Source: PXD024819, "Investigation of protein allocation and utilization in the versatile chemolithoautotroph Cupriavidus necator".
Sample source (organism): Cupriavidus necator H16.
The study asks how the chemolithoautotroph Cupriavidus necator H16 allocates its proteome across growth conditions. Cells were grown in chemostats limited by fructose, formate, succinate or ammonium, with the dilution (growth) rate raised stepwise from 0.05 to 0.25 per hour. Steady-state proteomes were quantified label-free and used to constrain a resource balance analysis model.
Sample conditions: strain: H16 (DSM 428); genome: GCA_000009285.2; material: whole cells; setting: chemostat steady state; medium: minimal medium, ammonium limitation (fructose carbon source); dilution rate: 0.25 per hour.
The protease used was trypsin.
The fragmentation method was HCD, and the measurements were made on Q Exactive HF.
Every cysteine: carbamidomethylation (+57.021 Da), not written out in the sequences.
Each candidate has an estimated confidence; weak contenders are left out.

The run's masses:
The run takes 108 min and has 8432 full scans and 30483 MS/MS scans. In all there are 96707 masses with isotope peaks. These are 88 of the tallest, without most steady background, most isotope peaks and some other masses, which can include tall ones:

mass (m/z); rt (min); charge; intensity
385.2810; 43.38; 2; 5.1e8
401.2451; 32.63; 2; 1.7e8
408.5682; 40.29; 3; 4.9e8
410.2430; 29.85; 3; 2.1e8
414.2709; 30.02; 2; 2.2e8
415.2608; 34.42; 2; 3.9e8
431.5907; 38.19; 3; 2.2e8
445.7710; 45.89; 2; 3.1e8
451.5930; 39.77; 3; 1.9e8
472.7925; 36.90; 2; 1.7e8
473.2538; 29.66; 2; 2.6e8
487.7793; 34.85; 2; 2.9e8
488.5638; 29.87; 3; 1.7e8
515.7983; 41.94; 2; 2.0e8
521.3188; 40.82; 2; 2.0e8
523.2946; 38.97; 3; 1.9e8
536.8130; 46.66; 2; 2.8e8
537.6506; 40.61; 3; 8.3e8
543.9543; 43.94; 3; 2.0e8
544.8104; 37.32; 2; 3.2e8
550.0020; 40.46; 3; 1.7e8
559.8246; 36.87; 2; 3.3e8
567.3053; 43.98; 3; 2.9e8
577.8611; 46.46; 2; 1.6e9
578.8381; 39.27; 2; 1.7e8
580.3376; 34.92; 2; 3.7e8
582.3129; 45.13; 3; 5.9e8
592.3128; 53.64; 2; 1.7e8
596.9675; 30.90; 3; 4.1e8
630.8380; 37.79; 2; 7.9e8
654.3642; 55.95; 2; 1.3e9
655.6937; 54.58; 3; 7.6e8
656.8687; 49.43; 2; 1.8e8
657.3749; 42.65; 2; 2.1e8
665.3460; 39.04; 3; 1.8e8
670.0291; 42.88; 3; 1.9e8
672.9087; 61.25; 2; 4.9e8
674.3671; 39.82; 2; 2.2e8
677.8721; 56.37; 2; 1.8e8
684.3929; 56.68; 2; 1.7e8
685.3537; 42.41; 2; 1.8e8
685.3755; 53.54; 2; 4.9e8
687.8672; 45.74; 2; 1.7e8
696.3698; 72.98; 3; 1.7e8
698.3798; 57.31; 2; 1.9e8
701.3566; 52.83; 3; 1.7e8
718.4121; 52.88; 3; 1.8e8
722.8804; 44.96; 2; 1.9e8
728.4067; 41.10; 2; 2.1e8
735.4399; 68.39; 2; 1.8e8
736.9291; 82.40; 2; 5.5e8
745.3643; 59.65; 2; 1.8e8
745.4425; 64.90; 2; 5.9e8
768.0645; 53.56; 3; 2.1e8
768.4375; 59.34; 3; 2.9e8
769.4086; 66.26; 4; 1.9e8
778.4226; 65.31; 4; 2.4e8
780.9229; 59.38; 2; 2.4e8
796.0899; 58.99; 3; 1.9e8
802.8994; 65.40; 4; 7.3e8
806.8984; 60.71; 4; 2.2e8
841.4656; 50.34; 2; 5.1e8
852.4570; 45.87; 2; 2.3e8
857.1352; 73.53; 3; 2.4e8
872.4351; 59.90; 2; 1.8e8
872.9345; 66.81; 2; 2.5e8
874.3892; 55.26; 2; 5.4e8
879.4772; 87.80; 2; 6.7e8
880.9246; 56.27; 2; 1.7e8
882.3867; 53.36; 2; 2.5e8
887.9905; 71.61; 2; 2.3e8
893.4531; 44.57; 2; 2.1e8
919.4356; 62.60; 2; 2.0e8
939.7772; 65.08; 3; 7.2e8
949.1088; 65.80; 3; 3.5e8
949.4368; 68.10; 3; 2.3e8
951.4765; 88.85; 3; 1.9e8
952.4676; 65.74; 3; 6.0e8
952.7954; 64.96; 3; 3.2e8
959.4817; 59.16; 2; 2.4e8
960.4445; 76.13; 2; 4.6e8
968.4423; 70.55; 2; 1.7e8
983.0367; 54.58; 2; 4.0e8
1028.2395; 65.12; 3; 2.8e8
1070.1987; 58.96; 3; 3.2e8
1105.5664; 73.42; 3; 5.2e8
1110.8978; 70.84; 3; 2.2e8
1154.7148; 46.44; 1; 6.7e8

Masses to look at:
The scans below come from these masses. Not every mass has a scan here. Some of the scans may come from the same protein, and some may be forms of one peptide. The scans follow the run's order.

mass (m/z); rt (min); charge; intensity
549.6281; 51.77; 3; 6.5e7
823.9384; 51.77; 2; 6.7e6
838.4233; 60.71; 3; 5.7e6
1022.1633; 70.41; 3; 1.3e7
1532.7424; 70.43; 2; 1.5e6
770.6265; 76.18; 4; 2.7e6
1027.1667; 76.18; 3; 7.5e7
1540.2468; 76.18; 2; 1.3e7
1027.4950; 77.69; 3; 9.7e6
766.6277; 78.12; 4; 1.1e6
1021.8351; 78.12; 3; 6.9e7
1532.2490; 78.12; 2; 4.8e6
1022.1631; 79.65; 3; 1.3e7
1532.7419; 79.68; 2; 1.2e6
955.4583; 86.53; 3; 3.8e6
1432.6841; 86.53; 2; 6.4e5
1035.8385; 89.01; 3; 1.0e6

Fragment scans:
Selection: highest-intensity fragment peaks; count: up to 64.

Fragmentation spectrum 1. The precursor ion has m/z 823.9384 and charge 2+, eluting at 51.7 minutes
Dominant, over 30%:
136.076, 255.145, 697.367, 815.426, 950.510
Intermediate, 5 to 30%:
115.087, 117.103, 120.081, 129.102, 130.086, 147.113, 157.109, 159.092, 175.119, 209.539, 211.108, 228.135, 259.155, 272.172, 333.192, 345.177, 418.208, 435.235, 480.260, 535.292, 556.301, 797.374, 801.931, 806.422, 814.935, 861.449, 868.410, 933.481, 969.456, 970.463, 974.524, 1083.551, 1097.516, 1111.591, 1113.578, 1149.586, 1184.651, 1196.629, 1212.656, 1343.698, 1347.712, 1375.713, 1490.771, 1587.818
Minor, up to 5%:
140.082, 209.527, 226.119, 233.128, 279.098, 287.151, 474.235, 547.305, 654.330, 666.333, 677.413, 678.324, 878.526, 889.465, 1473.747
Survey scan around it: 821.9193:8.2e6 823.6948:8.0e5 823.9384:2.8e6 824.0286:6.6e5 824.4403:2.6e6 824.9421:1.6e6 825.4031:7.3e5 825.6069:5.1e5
Sequence: RFFLLGTDYVYPR - 99%
Source protein: Urea ABC transporter substrate-binding protein (BJN34_05700, A0A1U9UKT3)
Peak annotations: immonium F 120.08 | immonium Y 136.08 | y(1)-H2O 157.11 | y(1) 175.12 | y(2)-NH3 255.15 | y(2) 272.17 | internal-DY 279.10 | b(2)-NH3 287.15 | y(3)-NH3 418.21 | y(3) 435.24 | b(4)-NH3 547.31 | b(5) 677.41 | y(5) 697.37 | parent-H2O^2+ 814.94 | parent-NH3^2+ 815.43 | b(8)-NH3 933.48 | b(8) 950.51 | y(8) 970.46 | y(9) 1083.55 | b(9) 1113.58 | y(10) 1196.63 | y(11) 1343.70 | a(11) 1347.71 | b(11) 1375.71 | y(12)-NH3 1473.75 | y(12) 1490.77

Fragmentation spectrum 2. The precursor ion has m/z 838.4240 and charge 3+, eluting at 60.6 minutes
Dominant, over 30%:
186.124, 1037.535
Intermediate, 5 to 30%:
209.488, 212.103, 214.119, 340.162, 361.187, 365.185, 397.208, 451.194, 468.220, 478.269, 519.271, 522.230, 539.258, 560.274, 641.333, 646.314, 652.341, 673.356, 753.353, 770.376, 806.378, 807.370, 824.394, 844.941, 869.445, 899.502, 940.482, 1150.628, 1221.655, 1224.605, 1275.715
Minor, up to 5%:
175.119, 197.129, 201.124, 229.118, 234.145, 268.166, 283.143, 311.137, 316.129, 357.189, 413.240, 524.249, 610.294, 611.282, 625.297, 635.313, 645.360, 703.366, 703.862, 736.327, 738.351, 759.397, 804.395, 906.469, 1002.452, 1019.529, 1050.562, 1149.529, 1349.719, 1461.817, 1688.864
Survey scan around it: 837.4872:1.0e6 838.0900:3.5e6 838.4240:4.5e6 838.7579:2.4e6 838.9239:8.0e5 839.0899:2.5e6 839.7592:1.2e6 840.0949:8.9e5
Sequence: NVFYTGAAPNQQAIPAVEYLMSK selected as M+1 - 99%
Source protein: Urea ABC transporter substrate-binding protein (BJN34_05700, A0A1U9UKT3)
Peak annotations: a(2) 186.12 | internal-VE-CO 201.12 | internal-PN 212.10 | b(2) 214.12 | internal-VE 229.12 | y(2) 234.15 | internal-PAV 268.17 | internal-FY-CO 283.14 | internal-FY 311.14 | internal-PNQ 340.16 | b(3) 361.19 | y(3) 365.19 | internal-PAVE 397.21 | internal-PNQQ 468.22 | y(4) 478.27 | y(9)^2+ 519.27 | b(4) 524.25 | internal-PNQQA 539.26 | internal-PAVEY 560.27 | b(5) 625.30 | y(5) 641.33 | internal-PNQQAI 652.34 | internal-PAVEYL 673.36 | b(7)-NH3 736.33 | b(7) 753.35 | y(6) 770.38 | b(8)-H2O 806.38 | b(8)-NH3 807.37 | b(8) 824.39 | y(15)^2+ 844.94 | y(7) 869.45 | y(8) 940.48 | y(9)-H2O 1019.53 | y(9) 1037.54 | y(10) 1150.63 | y(11) 1221.66 | y(12) 1349.72 | y(15) 1688.86

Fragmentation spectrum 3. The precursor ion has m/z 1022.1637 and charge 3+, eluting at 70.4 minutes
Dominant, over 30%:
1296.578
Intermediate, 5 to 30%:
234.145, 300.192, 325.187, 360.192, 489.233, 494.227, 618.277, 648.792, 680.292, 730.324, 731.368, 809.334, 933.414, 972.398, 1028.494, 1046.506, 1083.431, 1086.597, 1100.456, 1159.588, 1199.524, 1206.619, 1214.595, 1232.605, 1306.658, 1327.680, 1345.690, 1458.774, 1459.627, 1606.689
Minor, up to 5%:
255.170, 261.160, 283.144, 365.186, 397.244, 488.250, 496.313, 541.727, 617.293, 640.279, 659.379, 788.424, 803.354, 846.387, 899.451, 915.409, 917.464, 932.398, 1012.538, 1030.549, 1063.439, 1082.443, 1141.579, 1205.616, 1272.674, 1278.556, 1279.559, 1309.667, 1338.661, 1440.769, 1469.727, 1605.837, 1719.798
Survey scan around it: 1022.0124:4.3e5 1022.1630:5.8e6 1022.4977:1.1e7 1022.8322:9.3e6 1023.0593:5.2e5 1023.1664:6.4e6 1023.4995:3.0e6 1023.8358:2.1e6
Sequence: SVLPVYEELN(+0.98)SLLFYPVQYEGEEMSK - 95%
Source protein: Urea ABC transporter substrate-binding protein (BJN34_05700, A0A1U9UKT3)
Peak annotations: y(2) 234.15 | internal-LF 261.16 | b(3) 300.19 | internal-PVQ 325.19 | internal-PVY 360.19 | y(3) 365.19 | b(4) 397.24 | internal-YPVQ 488.25 | internal-PVYE 489.23 | y(4) 494.23 | b(5) 496.31 | y(9)-H2O^2+ 541.73 | internal-PVQYE 617.29 | internal-PVYEE 618.28 | y(11)-NH3^2+ 640.28 | y(11)^2+ 648.79 | b(6) 659.38 | y(6) 680.29 | y(12)^2+ 730.32 | b(7) 788.42 | y(7) 809.33 | b(8)-H2O 899.45 | b(8) 917.46 | y(8) 972.40 | b(9)-H2O 1012.54 | b(9) 1030.55 | y(9)-H2O 1082.44 | y(9)-NH3 1083.43 | y(9) 1100.46 | y(10) 1199.52 | b(11)-H2O 1214.60 | b(11) 1232.61 | y(11)-H2O 1278.56 | y(11)-NH3 1279.56 | y(11) 1296.58 | b(12)-H2O 1327.68 | b(12) 1345.69 | b(13)-H2O 1440.77 | b(13) 1458.77 | b(14) 1605.84 | y(14) 1719.80

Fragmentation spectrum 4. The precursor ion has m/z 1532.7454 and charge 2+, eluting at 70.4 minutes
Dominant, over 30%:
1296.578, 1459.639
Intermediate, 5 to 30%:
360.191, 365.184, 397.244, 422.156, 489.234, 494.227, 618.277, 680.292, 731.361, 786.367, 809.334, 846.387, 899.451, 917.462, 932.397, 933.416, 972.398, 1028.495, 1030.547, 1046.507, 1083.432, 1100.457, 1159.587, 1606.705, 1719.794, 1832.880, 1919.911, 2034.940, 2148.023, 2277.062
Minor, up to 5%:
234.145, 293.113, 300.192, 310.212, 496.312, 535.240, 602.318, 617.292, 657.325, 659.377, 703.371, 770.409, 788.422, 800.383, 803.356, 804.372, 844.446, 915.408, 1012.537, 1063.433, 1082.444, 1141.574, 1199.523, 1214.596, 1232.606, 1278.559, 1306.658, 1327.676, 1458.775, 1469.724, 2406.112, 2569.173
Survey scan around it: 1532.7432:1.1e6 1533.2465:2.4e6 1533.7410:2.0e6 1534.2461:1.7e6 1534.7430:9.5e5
Same neutral mass as scan 3, at another charge and at about the same time. Recurring here: that scan's y(4), y(6), y(7), y(8), y(9), y(10), y(11) and y(14).
Sequence: SVLPVYEELN(+0.98)SLLFYPVQYEGEEMSK - 99%
Source protein: Urea ABC transporter substrate-binding protein (BJN34_05700, A0A1U9UKT3)
Peak annotations: y(2) 234.15 | internal-YE 293.11 | b(3) 300.19 | internal-VLP 310.21 | internal-PVY 360.19 | y(3) 365.18 | b(4) 397.24 | internal-YEE 422.16 | internal-PVYE 489.23 | y(4) 494.23 | b(5) 496.31 | internal-YEEL 535.24 | internal-PVQYE 617.29 | internal-PVYEE 618.28 | b(6) 659.38 | y(6) 680.29 | internal-PVYEEL 731.36 | b(7)-H2O 770.41 | b(7) 788.42 | y(7) 809.33 | b(8)-H2O 899.45 | b(8) 917.46 | y(8) 972.40 | b(9)-H2O 1012.54 | b(9) 1030.55 | y(9)-H2O 1082.44 | y(9)-NH3 1083.43 | y(9) 1100.46 | y(10) 1199.52 | b(11)-H2O 1214.60 | b(11) 1232.61 | y(11)-H2O 1278.56 | y(11) 1296.58 | b(12)-H2O 1327.68 | b(13) 1458.78 | y(12) 1459.64 | y(13) 1606.71 | y(14) 1719.79 | y(15) 1832.88 | y(16) 1919.91 | y(17) 2034.94 | y(18) 2148.02 | y(19) 2277.06 | y(20) 2406.11 | y(21) 2569.17

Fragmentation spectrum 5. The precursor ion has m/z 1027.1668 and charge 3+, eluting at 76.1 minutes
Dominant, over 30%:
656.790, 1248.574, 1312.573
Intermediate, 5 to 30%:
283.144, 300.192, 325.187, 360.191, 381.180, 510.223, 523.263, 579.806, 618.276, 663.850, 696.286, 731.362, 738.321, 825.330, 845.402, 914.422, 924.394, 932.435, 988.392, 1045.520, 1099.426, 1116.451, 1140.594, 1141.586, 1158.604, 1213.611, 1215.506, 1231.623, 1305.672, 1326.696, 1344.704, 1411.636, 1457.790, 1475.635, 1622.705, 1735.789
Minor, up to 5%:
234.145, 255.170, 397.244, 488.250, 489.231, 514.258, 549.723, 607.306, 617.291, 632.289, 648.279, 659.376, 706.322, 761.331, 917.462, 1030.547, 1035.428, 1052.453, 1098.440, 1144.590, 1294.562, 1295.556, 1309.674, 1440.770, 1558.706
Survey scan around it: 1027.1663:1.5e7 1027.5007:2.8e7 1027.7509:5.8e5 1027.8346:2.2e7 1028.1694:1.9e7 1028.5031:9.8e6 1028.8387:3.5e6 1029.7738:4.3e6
Against scan 4, the neutral mass is about 15.00 Da heavier. Shared peaks include scan 4's b(3), b(4), b(6), b(8), b(9) and y(2).
Sequence: SVLPVYEELNSLLFYPVQYEGEEM(+15.99)SK - 99%
Source protein: Urea ABC transporter substrate-binding protein (BJN34_05700, A0A1U9UKT3)
Peak annotations: y(2) 234.15 | b(3) 300.19 | internal-PVQ 325.19 | internal-PVY 360.19 | y(3) 381.18 | b(4) 397.24 | internal-YPVQ 488.25 | internal-PVYE 489.23 | y(4) 510.22 | y(9)-H2O^2+ 549.72 | internal-PVQYE 617.29 | internal-PVYEE 618.28 | y(6)-CH4SO 632.29 | y(11)-NH3^2+ 648.28 | y(11)^2+ 656.79 | b(6) 659.38 | y(6) 696.29 | y(12)-CH4SO^2+ 706.32 | internal-PVYEEL 731.36 | y(12)^2+ 738.32 | y(7)-CH4SO 761.33 | y(7) 825.33 | b(8) 917.46 | y(8)-CH4SO 924.39 | y(8) 988.39 | b(9) 1030.55 | y(9)-CH4SO 1052.45 | y(9)-H2O 1098.44 | y(9)-NH3 1099.43 | y(9) 1116.45 | b(10) 1144.59 | b(11)-H2O 1213.61 | b(11) 1231.62 | y(11)-CH4SO 1248.57 | y(11)-H2O 1294.56 | y(11)-NH3 1295.56 | y(11) 1312.57 | b(12)-H2O 1326.70 | b(12) 1344.70 | y(12)-CH4SO 1411.64 | b(13)-NH3 1440.77 | b(13) 1457.79 | y(12) 1475.64 | y(13)-CH4SO 1558.71 | y(13) 1622.71 | y(14) 1735.79

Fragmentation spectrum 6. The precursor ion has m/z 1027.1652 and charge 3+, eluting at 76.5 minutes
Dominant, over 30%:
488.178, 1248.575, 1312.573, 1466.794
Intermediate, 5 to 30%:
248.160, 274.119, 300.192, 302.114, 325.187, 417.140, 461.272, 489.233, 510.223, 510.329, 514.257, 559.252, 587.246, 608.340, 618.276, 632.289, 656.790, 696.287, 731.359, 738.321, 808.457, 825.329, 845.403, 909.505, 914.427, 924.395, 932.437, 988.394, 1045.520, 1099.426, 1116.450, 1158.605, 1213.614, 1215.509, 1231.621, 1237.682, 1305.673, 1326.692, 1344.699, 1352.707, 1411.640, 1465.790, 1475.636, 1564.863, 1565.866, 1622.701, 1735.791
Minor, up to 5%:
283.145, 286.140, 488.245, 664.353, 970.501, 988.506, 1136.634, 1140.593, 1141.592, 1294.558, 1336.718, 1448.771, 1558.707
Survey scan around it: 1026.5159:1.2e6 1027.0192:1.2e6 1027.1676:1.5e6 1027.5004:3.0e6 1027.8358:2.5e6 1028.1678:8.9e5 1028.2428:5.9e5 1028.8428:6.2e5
The same precursor as scan 5 and at about the same time. Recurring here: scan 5's y(8), y(9), y(11), y(11)^2+, y(12), y(12)^2+, y(13) and y(14).
Sequence: SVLPVYEELNSLLFYPVQYEGEEM(+15.99)SK - 90%
Source protein: Urea ABC transporter substrate-binding protein (BJN34_05700, A0A1U9UKT3)
Peak annotations: b(3) 300.19 | internal-PVQ 325.19 | internal-SLLF 461.27 | internal-PVYE 489.23 | y(4) 510.22 | internal-PVYEE 618.28 | y(6)-CH4SO 632.29 | y(11)^2+ 656.79 | y(6) 696.29 | internal-PVYEEL 731.36 | y(12)^2+ 738.32 | y(7) 825.33 | y(8)-CH4SO 924.40 | y(8) 988.39 | y(9)-NH3 1099.43 | y(9) 1116.45 | b(11)-H2O 1213.61 | y(10) 1215.51 | b(11) 1231.62 | y(11)-CH4SO 1248.58 | y(11)-H2O 1294.56 | y(11) 1312.57 | b(12)-H2O 1326.69 | b(12) 1344.70 | y(12)-CH4SO 1411.64 | y(12) 1475.64 | y(13)-CH4SO 1558.71 | y(13) 1622.70 | y(14) 1735.79

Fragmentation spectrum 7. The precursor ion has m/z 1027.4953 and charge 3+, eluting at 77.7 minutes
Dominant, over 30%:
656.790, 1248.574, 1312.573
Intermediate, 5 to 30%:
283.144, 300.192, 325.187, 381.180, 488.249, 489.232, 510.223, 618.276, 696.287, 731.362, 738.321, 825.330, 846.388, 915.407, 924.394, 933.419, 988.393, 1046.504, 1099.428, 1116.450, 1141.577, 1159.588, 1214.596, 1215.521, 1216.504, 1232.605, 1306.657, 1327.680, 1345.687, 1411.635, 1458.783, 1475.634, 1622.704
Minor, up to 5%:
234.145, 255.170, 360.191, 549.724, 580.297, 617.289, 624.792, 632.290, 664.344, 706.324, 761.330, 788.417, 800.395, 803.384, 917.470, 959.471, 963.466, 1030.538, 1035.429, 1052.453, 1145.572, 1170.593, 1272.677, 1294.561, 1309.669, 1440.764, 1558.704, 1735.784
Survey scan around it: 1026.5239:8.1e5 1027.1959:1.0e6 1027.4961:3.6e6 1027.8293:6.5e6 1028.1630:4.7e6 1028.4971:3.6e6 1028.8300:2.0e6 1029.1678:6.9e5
Compared with scan 5, this peptide measures about 0.99 Da heavier. Shared peaks include scan 5's y(8), y(9), y(11), y(11)^2+, y(12), y(12)^2+, y(13) and y(14). Moved by the same mass: that scan's b(10) to 1145.57, b(11) to 1232.61, b(12) to 1345.69, b(13) to 1458.78.
Sequence: SVLPVYEELN(+0.98)SLLFYPVQYEGEEM(+15.99)SK - 98%
Source protein: Urea ABC transporter substrate-binding protein (BJN34_05700, A0A1U9UKT3)
Peak annotations: y(2) 234.15 | b(3) 300.19 | internal-PVQ 325.19 | internal-PVY 360.19 | y(3) 381.18 | internal-YPVQ 488.25 | internal-PVYE 489.23 | y(4) 510.22 | y(9)-H2O^2+ 549.72 | internal-PVQYE 617.29 | internal-PVYEE 618.28 | y(11)-CH4SO^2+ 624.79 | y(6)-CH4SO 632.29 | y(11)^2+ 656.79 | y(6) 696.29 | y(12)-CH4SO^2+ 706.32 | internal-PVYEEL 731.36 | y(12)^2+ 738.32 | y(7)-CH4SO 761.33 | b(7) 788.42 | y(7) 825.33 | b(8) 917.47 | y(8)-CH4SO 924.39 | y(8) 988.39 | b(9) 1030.54 | y(9)-CH4SO 1052.45 | y(9)-NH3 1099.43 | y(9) 1116.45 | b(10) 1145.57 | b(11)-H2O 1214.60 | y(10) 1215.52 | b(11) 1232.61 | y(11)-CH4SO 1248.57 | y(11)-H2O 1294.56 | y(11) 1312.57 | b(12)-H2O 1327.68 | b(12) 1345.69 | y(12)-CH4SO 1411.64 | b(13)-H2O 1440.76 | b(13) 1458.78 | y(12) 1475.63 | y(13)-CH4SO 1558.70 | y(13) 1622.70 | y(14) 1735.78

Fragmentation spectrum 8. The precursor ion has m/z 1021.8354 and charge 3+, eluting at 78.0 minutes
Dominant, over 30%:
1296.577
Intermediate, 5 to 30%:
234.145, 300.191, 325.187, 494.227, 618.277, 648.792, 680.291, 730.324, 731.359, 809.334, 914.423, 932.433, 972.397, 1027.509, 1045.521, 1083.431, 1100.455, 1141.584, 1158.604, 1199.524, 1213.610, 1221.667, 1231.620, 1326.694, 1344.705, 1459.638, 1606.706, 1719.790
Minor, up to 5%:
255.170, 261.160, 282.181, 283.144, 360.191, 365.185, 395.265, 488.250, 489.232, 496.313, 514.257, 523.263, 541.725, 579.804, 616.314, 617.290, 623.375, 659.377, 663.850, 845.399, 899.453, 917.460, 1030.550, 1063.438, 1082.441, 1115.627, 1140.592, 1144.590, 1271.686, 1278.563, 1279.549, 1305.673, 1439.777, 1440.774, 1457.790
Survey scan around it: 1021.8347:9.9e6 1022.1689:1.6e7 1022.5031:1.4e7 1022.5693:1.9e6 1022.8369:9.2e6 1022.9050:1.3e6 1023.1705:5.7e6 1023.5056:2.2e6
Against scan 3, the neutral mass is about 0.98 Da lighter. The peaks in common include that scan's y(7), y(8), y(9), y(10), y(11), y(11)^2+, y(12)^2+ and y(14). Moved by the same mass: that scan's b(11) to 1231.62, b(12) to 1344.71, b(13) to 1457.79.
Sequence: SVLPVYEELNSLLFYPVQYEGEEMSK - 99%
Source protein: Urea ABC transporter substrate-binding protein (BJN34_05700, A0A1U9UKT3)
Peak annotations: y(2) 234.15 | internal-LF 261.16 | b(3)-H2O 282.18 | b(3) 300.19 | internal-PVQ 325.19 | internal-PVY 360.19 | y(3) 365.19 | internal-YPVQ 488.25 | internal-PVYE 489.23 | y(4) 494.23 | b(5) 496.31 | y(9)-H2O^2+ 541.73 | internal-PVQYE 617.29 | internal-PVYEE 618.28 | y(11)^2+ 648.79 | b(6) 659.38 | y(6) 680.29 | y(12)^2+ 730.32 | internal-PVYEEL 731.36 | y(7) 809.33 | b(8)-H2O 899.45 | b(8) 917.46 | y(8) 972.40 | b(9) 1030.55 | y(9)-H2O 1082.44 | y(9)-NH3 1083.43 | y(9) 1100.46 | b(10) 1144.59 | y(10) 1199.52 | b(11)-H2O 1213.61 | b(11) 1231.62 | y(11)-H2O 1278.56 | y(11)-NH3 1279.55 | y(11) 1296.58 | b(12)-H2O 1326.69 | b(12) 1344.71 | b(13)-H2O 1439.78 | b(13)-NH3 1440.77 | b(13) 1457.79 | y(12) 1459.64 | y(13) 1606.71 | y(14) 1719.79

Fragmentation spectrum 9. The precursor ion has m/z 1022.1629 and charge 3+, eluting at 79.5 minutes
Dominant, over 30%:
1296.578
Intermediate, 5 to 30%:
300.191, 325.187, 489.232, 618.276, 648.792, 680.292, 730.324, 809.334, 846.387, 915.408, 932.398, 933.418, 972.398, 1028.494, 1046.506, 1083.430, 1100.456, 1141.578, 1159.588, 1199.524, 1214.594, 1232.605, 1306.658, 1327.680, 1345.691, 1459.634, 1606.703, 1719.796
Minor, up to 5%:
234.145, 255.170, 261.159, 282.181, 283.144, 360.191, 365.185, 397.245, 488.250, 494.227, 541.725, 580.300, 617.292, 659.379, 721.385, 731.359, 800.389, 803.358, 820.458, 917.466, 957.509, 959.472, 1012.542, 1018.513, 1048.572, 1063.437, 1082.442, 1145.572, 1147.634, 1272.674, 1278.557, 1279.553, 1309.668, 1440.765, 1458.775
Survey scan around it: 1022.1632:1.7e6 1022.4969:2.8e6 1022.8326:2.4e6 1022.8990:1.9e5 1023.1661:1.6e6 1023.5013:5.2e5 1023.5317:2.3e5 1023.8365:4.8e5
The same precursor as scan 3, but 9 min later. The peaks in common include that scan's y(7), y(8), y(9), y(10), y(11), y(11)^2+, y(12)^2+ and y(14).
Sequence: SVLPVYEELN(+0.98)SLLFYPVQYEGEEMSK - 98%
Source protein: Urea ABC transporter substrate-binding protein (BJN34_05700, A0A1U9UKT3)
Peak annotations: y(2) 234.15 | internal-LF 261.16 | b(3)-H2O 282.18 | b(3) 300.19 | internal-PVQ 325.19 | internal-PVY 360.19 | y(3) 365.19 | b(4) 397.25 | internal-YPVQ 488.25 | internal-PVYE 489.23 | y(4) 494.23 | y(9)-H2O^2+ 541.73 | internal-PVQYE 617.29 | internal-PVYEE 618.28 | y(11)^2+ 648.79 | b(6) 659.38 | y(6) 680.29 | y(12)^2+ 730.32 | internal-PVYEEL 731.36 | y(7) 809.33 | b(8) 917.47 | y(8) 972.40 | b(9)-H2O 1012.54 | y(9)-H2O 1082.44 | y(9)-NH3 1083.43 | y(9) 1100.46 | b(10) 1145.57 | y(10) 1199.52 | b(11)-H2O 1214.59 | b(11) 1232.61 | y(11)-H2O 1278.56 | y(11)-NH3 1279.55 | y(11) 1296.58 | b(12)-H2O 1327.68 | b(12) 1345.69 | b(13)-H2O 1440.77 | b(13) 1458.78 | y(12) 1459.63 | y(13) 1606.70 | y(14) 1719.80

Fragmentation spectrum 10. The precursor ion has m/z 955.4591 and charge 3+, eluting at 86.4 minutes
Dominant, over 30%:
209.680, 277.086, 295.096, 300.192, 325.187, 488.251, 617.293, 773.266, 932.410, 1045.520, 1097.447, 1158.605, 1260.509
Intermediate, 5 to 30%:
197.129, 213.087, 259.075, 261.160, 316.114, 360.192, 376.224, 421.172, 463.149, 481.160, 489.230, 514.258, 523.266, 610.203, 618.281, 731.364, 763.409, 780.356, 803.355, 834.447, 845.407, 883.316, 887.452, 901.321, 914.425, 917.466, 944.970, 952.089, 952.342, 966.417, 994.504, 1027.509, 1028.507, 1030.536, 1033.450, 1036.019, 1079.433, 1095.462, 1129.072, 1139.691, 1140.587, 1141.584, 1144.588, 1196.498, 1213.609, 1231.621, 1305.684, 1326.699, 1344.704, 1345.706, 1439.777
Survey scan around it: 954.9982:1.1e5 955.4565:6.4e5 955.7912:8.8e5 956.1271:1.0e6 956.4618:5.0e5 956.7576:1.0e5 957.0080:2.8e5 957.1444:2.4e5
Against scan 6, this peptide measures about 215.12 Da lighter. The peaks in common include scan 6's b(3), b(11) and b(12). Moved by the same mass: that scan's y(4) to 295.10 (y(2) here), y(6) to 481.16 (y(4) here), y(7) to 610.20 (y(5) here), y(8) to 773.27 (y(6) here), y(9) to 901.32 (y(7) here).
Sequence: SVLPVYEELNSLLFYPVQYEGEEM(+15.99) - 99%
Source protein: Urea ABC transporter substrate-binding protein (BJN34_05700, A0A1U9UKT3)
Peak annotations: y(2)-H2O 277.09 | y(2) 295.10 | b(3) 300.19 | internal-EGE 316.11 | internal-PVQ 325.19 | internal-PVY 360.19 | internal-QYE 421.17 | y(4)-H2O 463.15 | y(4) 481.16 | internal-YPVQ 488.25 | y(5) 610.20 | internal-PVQYE 617.29 | internal-PVYEE 618.28 | internal-PVYEEL 731.36 | y(6) 773.27 | y(7)-H2O 883.32 | y(7) 901.32 | b(8) 917.47 | b(9) 1030.54 | y(9)-CH4SO 1033.45 | y(9)-H2O 1079.43 | y(9) 1097.45 | b(10) 1144.59 | b(11)-H2O 1213.61 | b(11) 1231.62 | y(10) 1260.51 | b(12)-H2O 1326.70 | b(12) 1344.70 | b(12) 13C 1345.71 | b(13)-H2O 1439.78

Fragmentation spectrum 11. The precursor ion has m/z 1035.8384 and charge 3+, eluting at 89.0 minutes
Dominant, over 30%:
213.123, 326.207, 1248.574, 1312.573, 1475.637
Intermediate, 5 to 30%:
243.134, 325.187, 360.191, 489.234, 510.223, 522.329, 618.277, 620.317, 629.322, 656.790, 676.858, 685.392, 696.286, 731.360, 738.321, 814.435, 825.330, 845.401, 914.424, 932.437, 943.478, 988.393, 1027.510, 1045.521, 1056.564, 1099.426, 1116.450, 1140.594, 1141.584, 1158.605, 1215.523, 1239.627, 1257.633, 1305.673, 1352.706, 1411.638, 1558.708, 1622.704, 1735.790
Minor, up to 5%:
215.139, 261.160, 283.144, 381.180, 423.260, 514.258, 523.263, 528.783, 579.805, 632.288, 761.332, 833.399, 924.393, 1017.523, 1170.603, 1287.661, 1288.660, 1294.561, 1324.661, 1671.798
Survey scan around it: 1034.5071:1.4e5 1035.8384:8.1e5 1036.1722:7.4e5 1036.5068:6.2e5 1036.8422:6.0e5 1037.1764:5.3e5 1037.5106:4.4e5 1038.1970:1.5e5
Against scan 5, this peptide measures about 26.01 Da heavier. Shared peaks include that scan's y(8), y(9), y(11), y(11)^2+, y(12), y(12)^2+, y(13) and y(14). Shifted by that mass: that scan's b(3) to 326.21, b(4) to 423.26, b(6) to 685.39, b(8) to 943.48, b(9) to 1056.56.
Sequence: (+26.02)-SVLPVYEELNSLLFYPVQYEGEEM(+15.99)SK - 85%
Source protein: Urea ABC transporter substrate-binding protein (BJN34_05700, A0A1U9UKT3)
Peak annotations: b(2) 213.12 | internal-EL-CO 215.14 | internal-EL 243.13 | internal-LF 261.16 | internal-PVQ 325.19 | b(3) 326.21 | internal-PVY 360.19 | y(3) 381.18 | b(4) 423.26 | internal-PVYE 489.23 | y(4) 510.22 | b(5) 522.33 | internal-PVYEE 618.28 | y(6)-CH4SO 632.29 | y(11)^2+ 656.79 | b(6) 685.39 | y(6) 696.29 | internal-PVYEEL 731.36 | y(12)^2+ 738.32 | y(7)-CH4SO 761.33 | b(7) 814.44 | y(7) 825.33 | y(8)-CH4SO 924.39 | b(8) 943.48 | y(8) 988.39 | b(9) 1056.56 | y(9)-NH3 1099.43 | y(9) 1116.45 | b(10) 1170.60 | y(10) 1215.52 | b(11)-H2O 1239.63 | y(11)-CH4SO 1248.57 | b(11) 1257.63 | y(11)-H2O 1294.56 | y(11) 1312.57 | b(12)-H2O 1352.71 | y(12)-CH4SO 1411.64 | y(12) 1475.64 | y(13)-CH4SO 1558.71 | y(13) 1622.70 | y(14)-CH4SO 1671.80 | y(14) 1735.79

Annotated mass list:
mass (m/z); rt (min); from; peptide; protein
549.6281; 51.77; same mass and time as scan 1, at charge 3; RFFLLGTDYVYPR; Urea ABC transporter substrate-binding protein (A0A1U9UKT3)
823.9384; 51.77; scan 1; RFFLLGTDYVYPR; Urea ABC transporter substrate-binding protein (A0A1U9UKT3)
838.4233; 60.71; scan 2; NVFYTGAAPNQQAIPAVEYLMSK selected as M+1; Urea ABC transporter substrate-binding protein (A0A1U9UKT3)
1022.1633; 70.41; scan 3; SVLPVYEELN(+0.98)SLLFYPVQYEGEEMSK; Urea ABC transporter substrate-binding protein (A0A1U9UKT3)
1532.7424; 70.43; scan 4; SVLPVYEELN(+0.98)SLLFYPVQYEGEEMSK; Urea ABC transporter substrate-binding protein (A0A1U9UKT3)
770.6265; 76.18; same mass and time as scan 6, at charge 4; SVLPVYEELNSLLFYPVQYEGEEM(+15.99)SK; Urea ABC transporter substrate-binding protein (A0A1U9UKT3)
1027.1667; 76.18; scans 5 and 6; SVLPVYEELNSLLFYPVQYEGEEM(+15.99)SK; Urea ABC transporter substrate-binding protein (A0A1U9UKT3)
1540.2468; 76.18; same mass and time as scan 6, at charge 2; SVLPVYEELNSLLFYPVQYEGEEM(+15.99)SK; Urea ABC transporter substrate-binding protein (A0A1U9UKT3)
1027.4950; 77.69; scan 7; SVLPVYEELN(+0.98)SLLFYPVQYEGEEM(+15.99)SK; Urea ABC transporter substrate-binding protein (A0A1U9UKT3)
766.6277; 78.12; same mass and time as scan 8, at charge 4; SVLPVYEELNSLLFYPVQYEGEEMSK; Urea ABC transporter substrate-binding protein (A0A1U9UKT3)
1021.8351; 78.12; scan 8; SVLPVYEELNSLLFYPVQYEGEEMSK; Urea ABC transporter substrate-binding protein (A0A1U9UKT3)
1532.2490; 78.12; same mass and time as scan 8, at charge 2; SVLPVYEELNSLLFYPVQYEGEEMSK; Urea ABC transporter substrate-binding protein (A0A1U9UKT3)
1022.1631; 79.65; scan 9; SVLPVYEELN(+0.98)SLLFYPVQYEGEEMSK; Urea ABC transporter substrate-binding protein (A0A1U9UKT3)
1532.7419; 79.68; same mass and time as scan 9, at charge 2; SVLPVYEELN(+0.98)SLLFYPVQYEGEEMSK; Urea ABC transporter substrate-binding protein (A0A1U9UKT3)
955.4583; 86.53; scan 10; SVLPVYEELNSLLFYPVQYEGEEM(+15.99); Urea ABC transporter substrate-binding protein (A0A1U9UKT3)
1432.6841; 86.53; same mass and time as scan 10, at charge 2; SVLPVYEELNSLLFYPVQYEGEEM(+15.99); Urea ABC transporter substrate-binding protein (A0A1U9UKT3)
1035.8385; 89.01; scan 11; (+26.02)-SVLPVYEELNSLLFYPVQYEGEEM(+15.99)SK; Urea ABC transporter substrate-binding protein (A0A1U9UKT3)

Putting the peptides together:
- Scans 1, 2, 3, 4, 5, 6, 7, 8, 9, 10 and 11: 4 peptides of Urea ABC transporter substrate-binding protein (BJN34_05700, A0A1U9UKT3). These scans cover residues 114-162 and 169-181 of its 418 residues.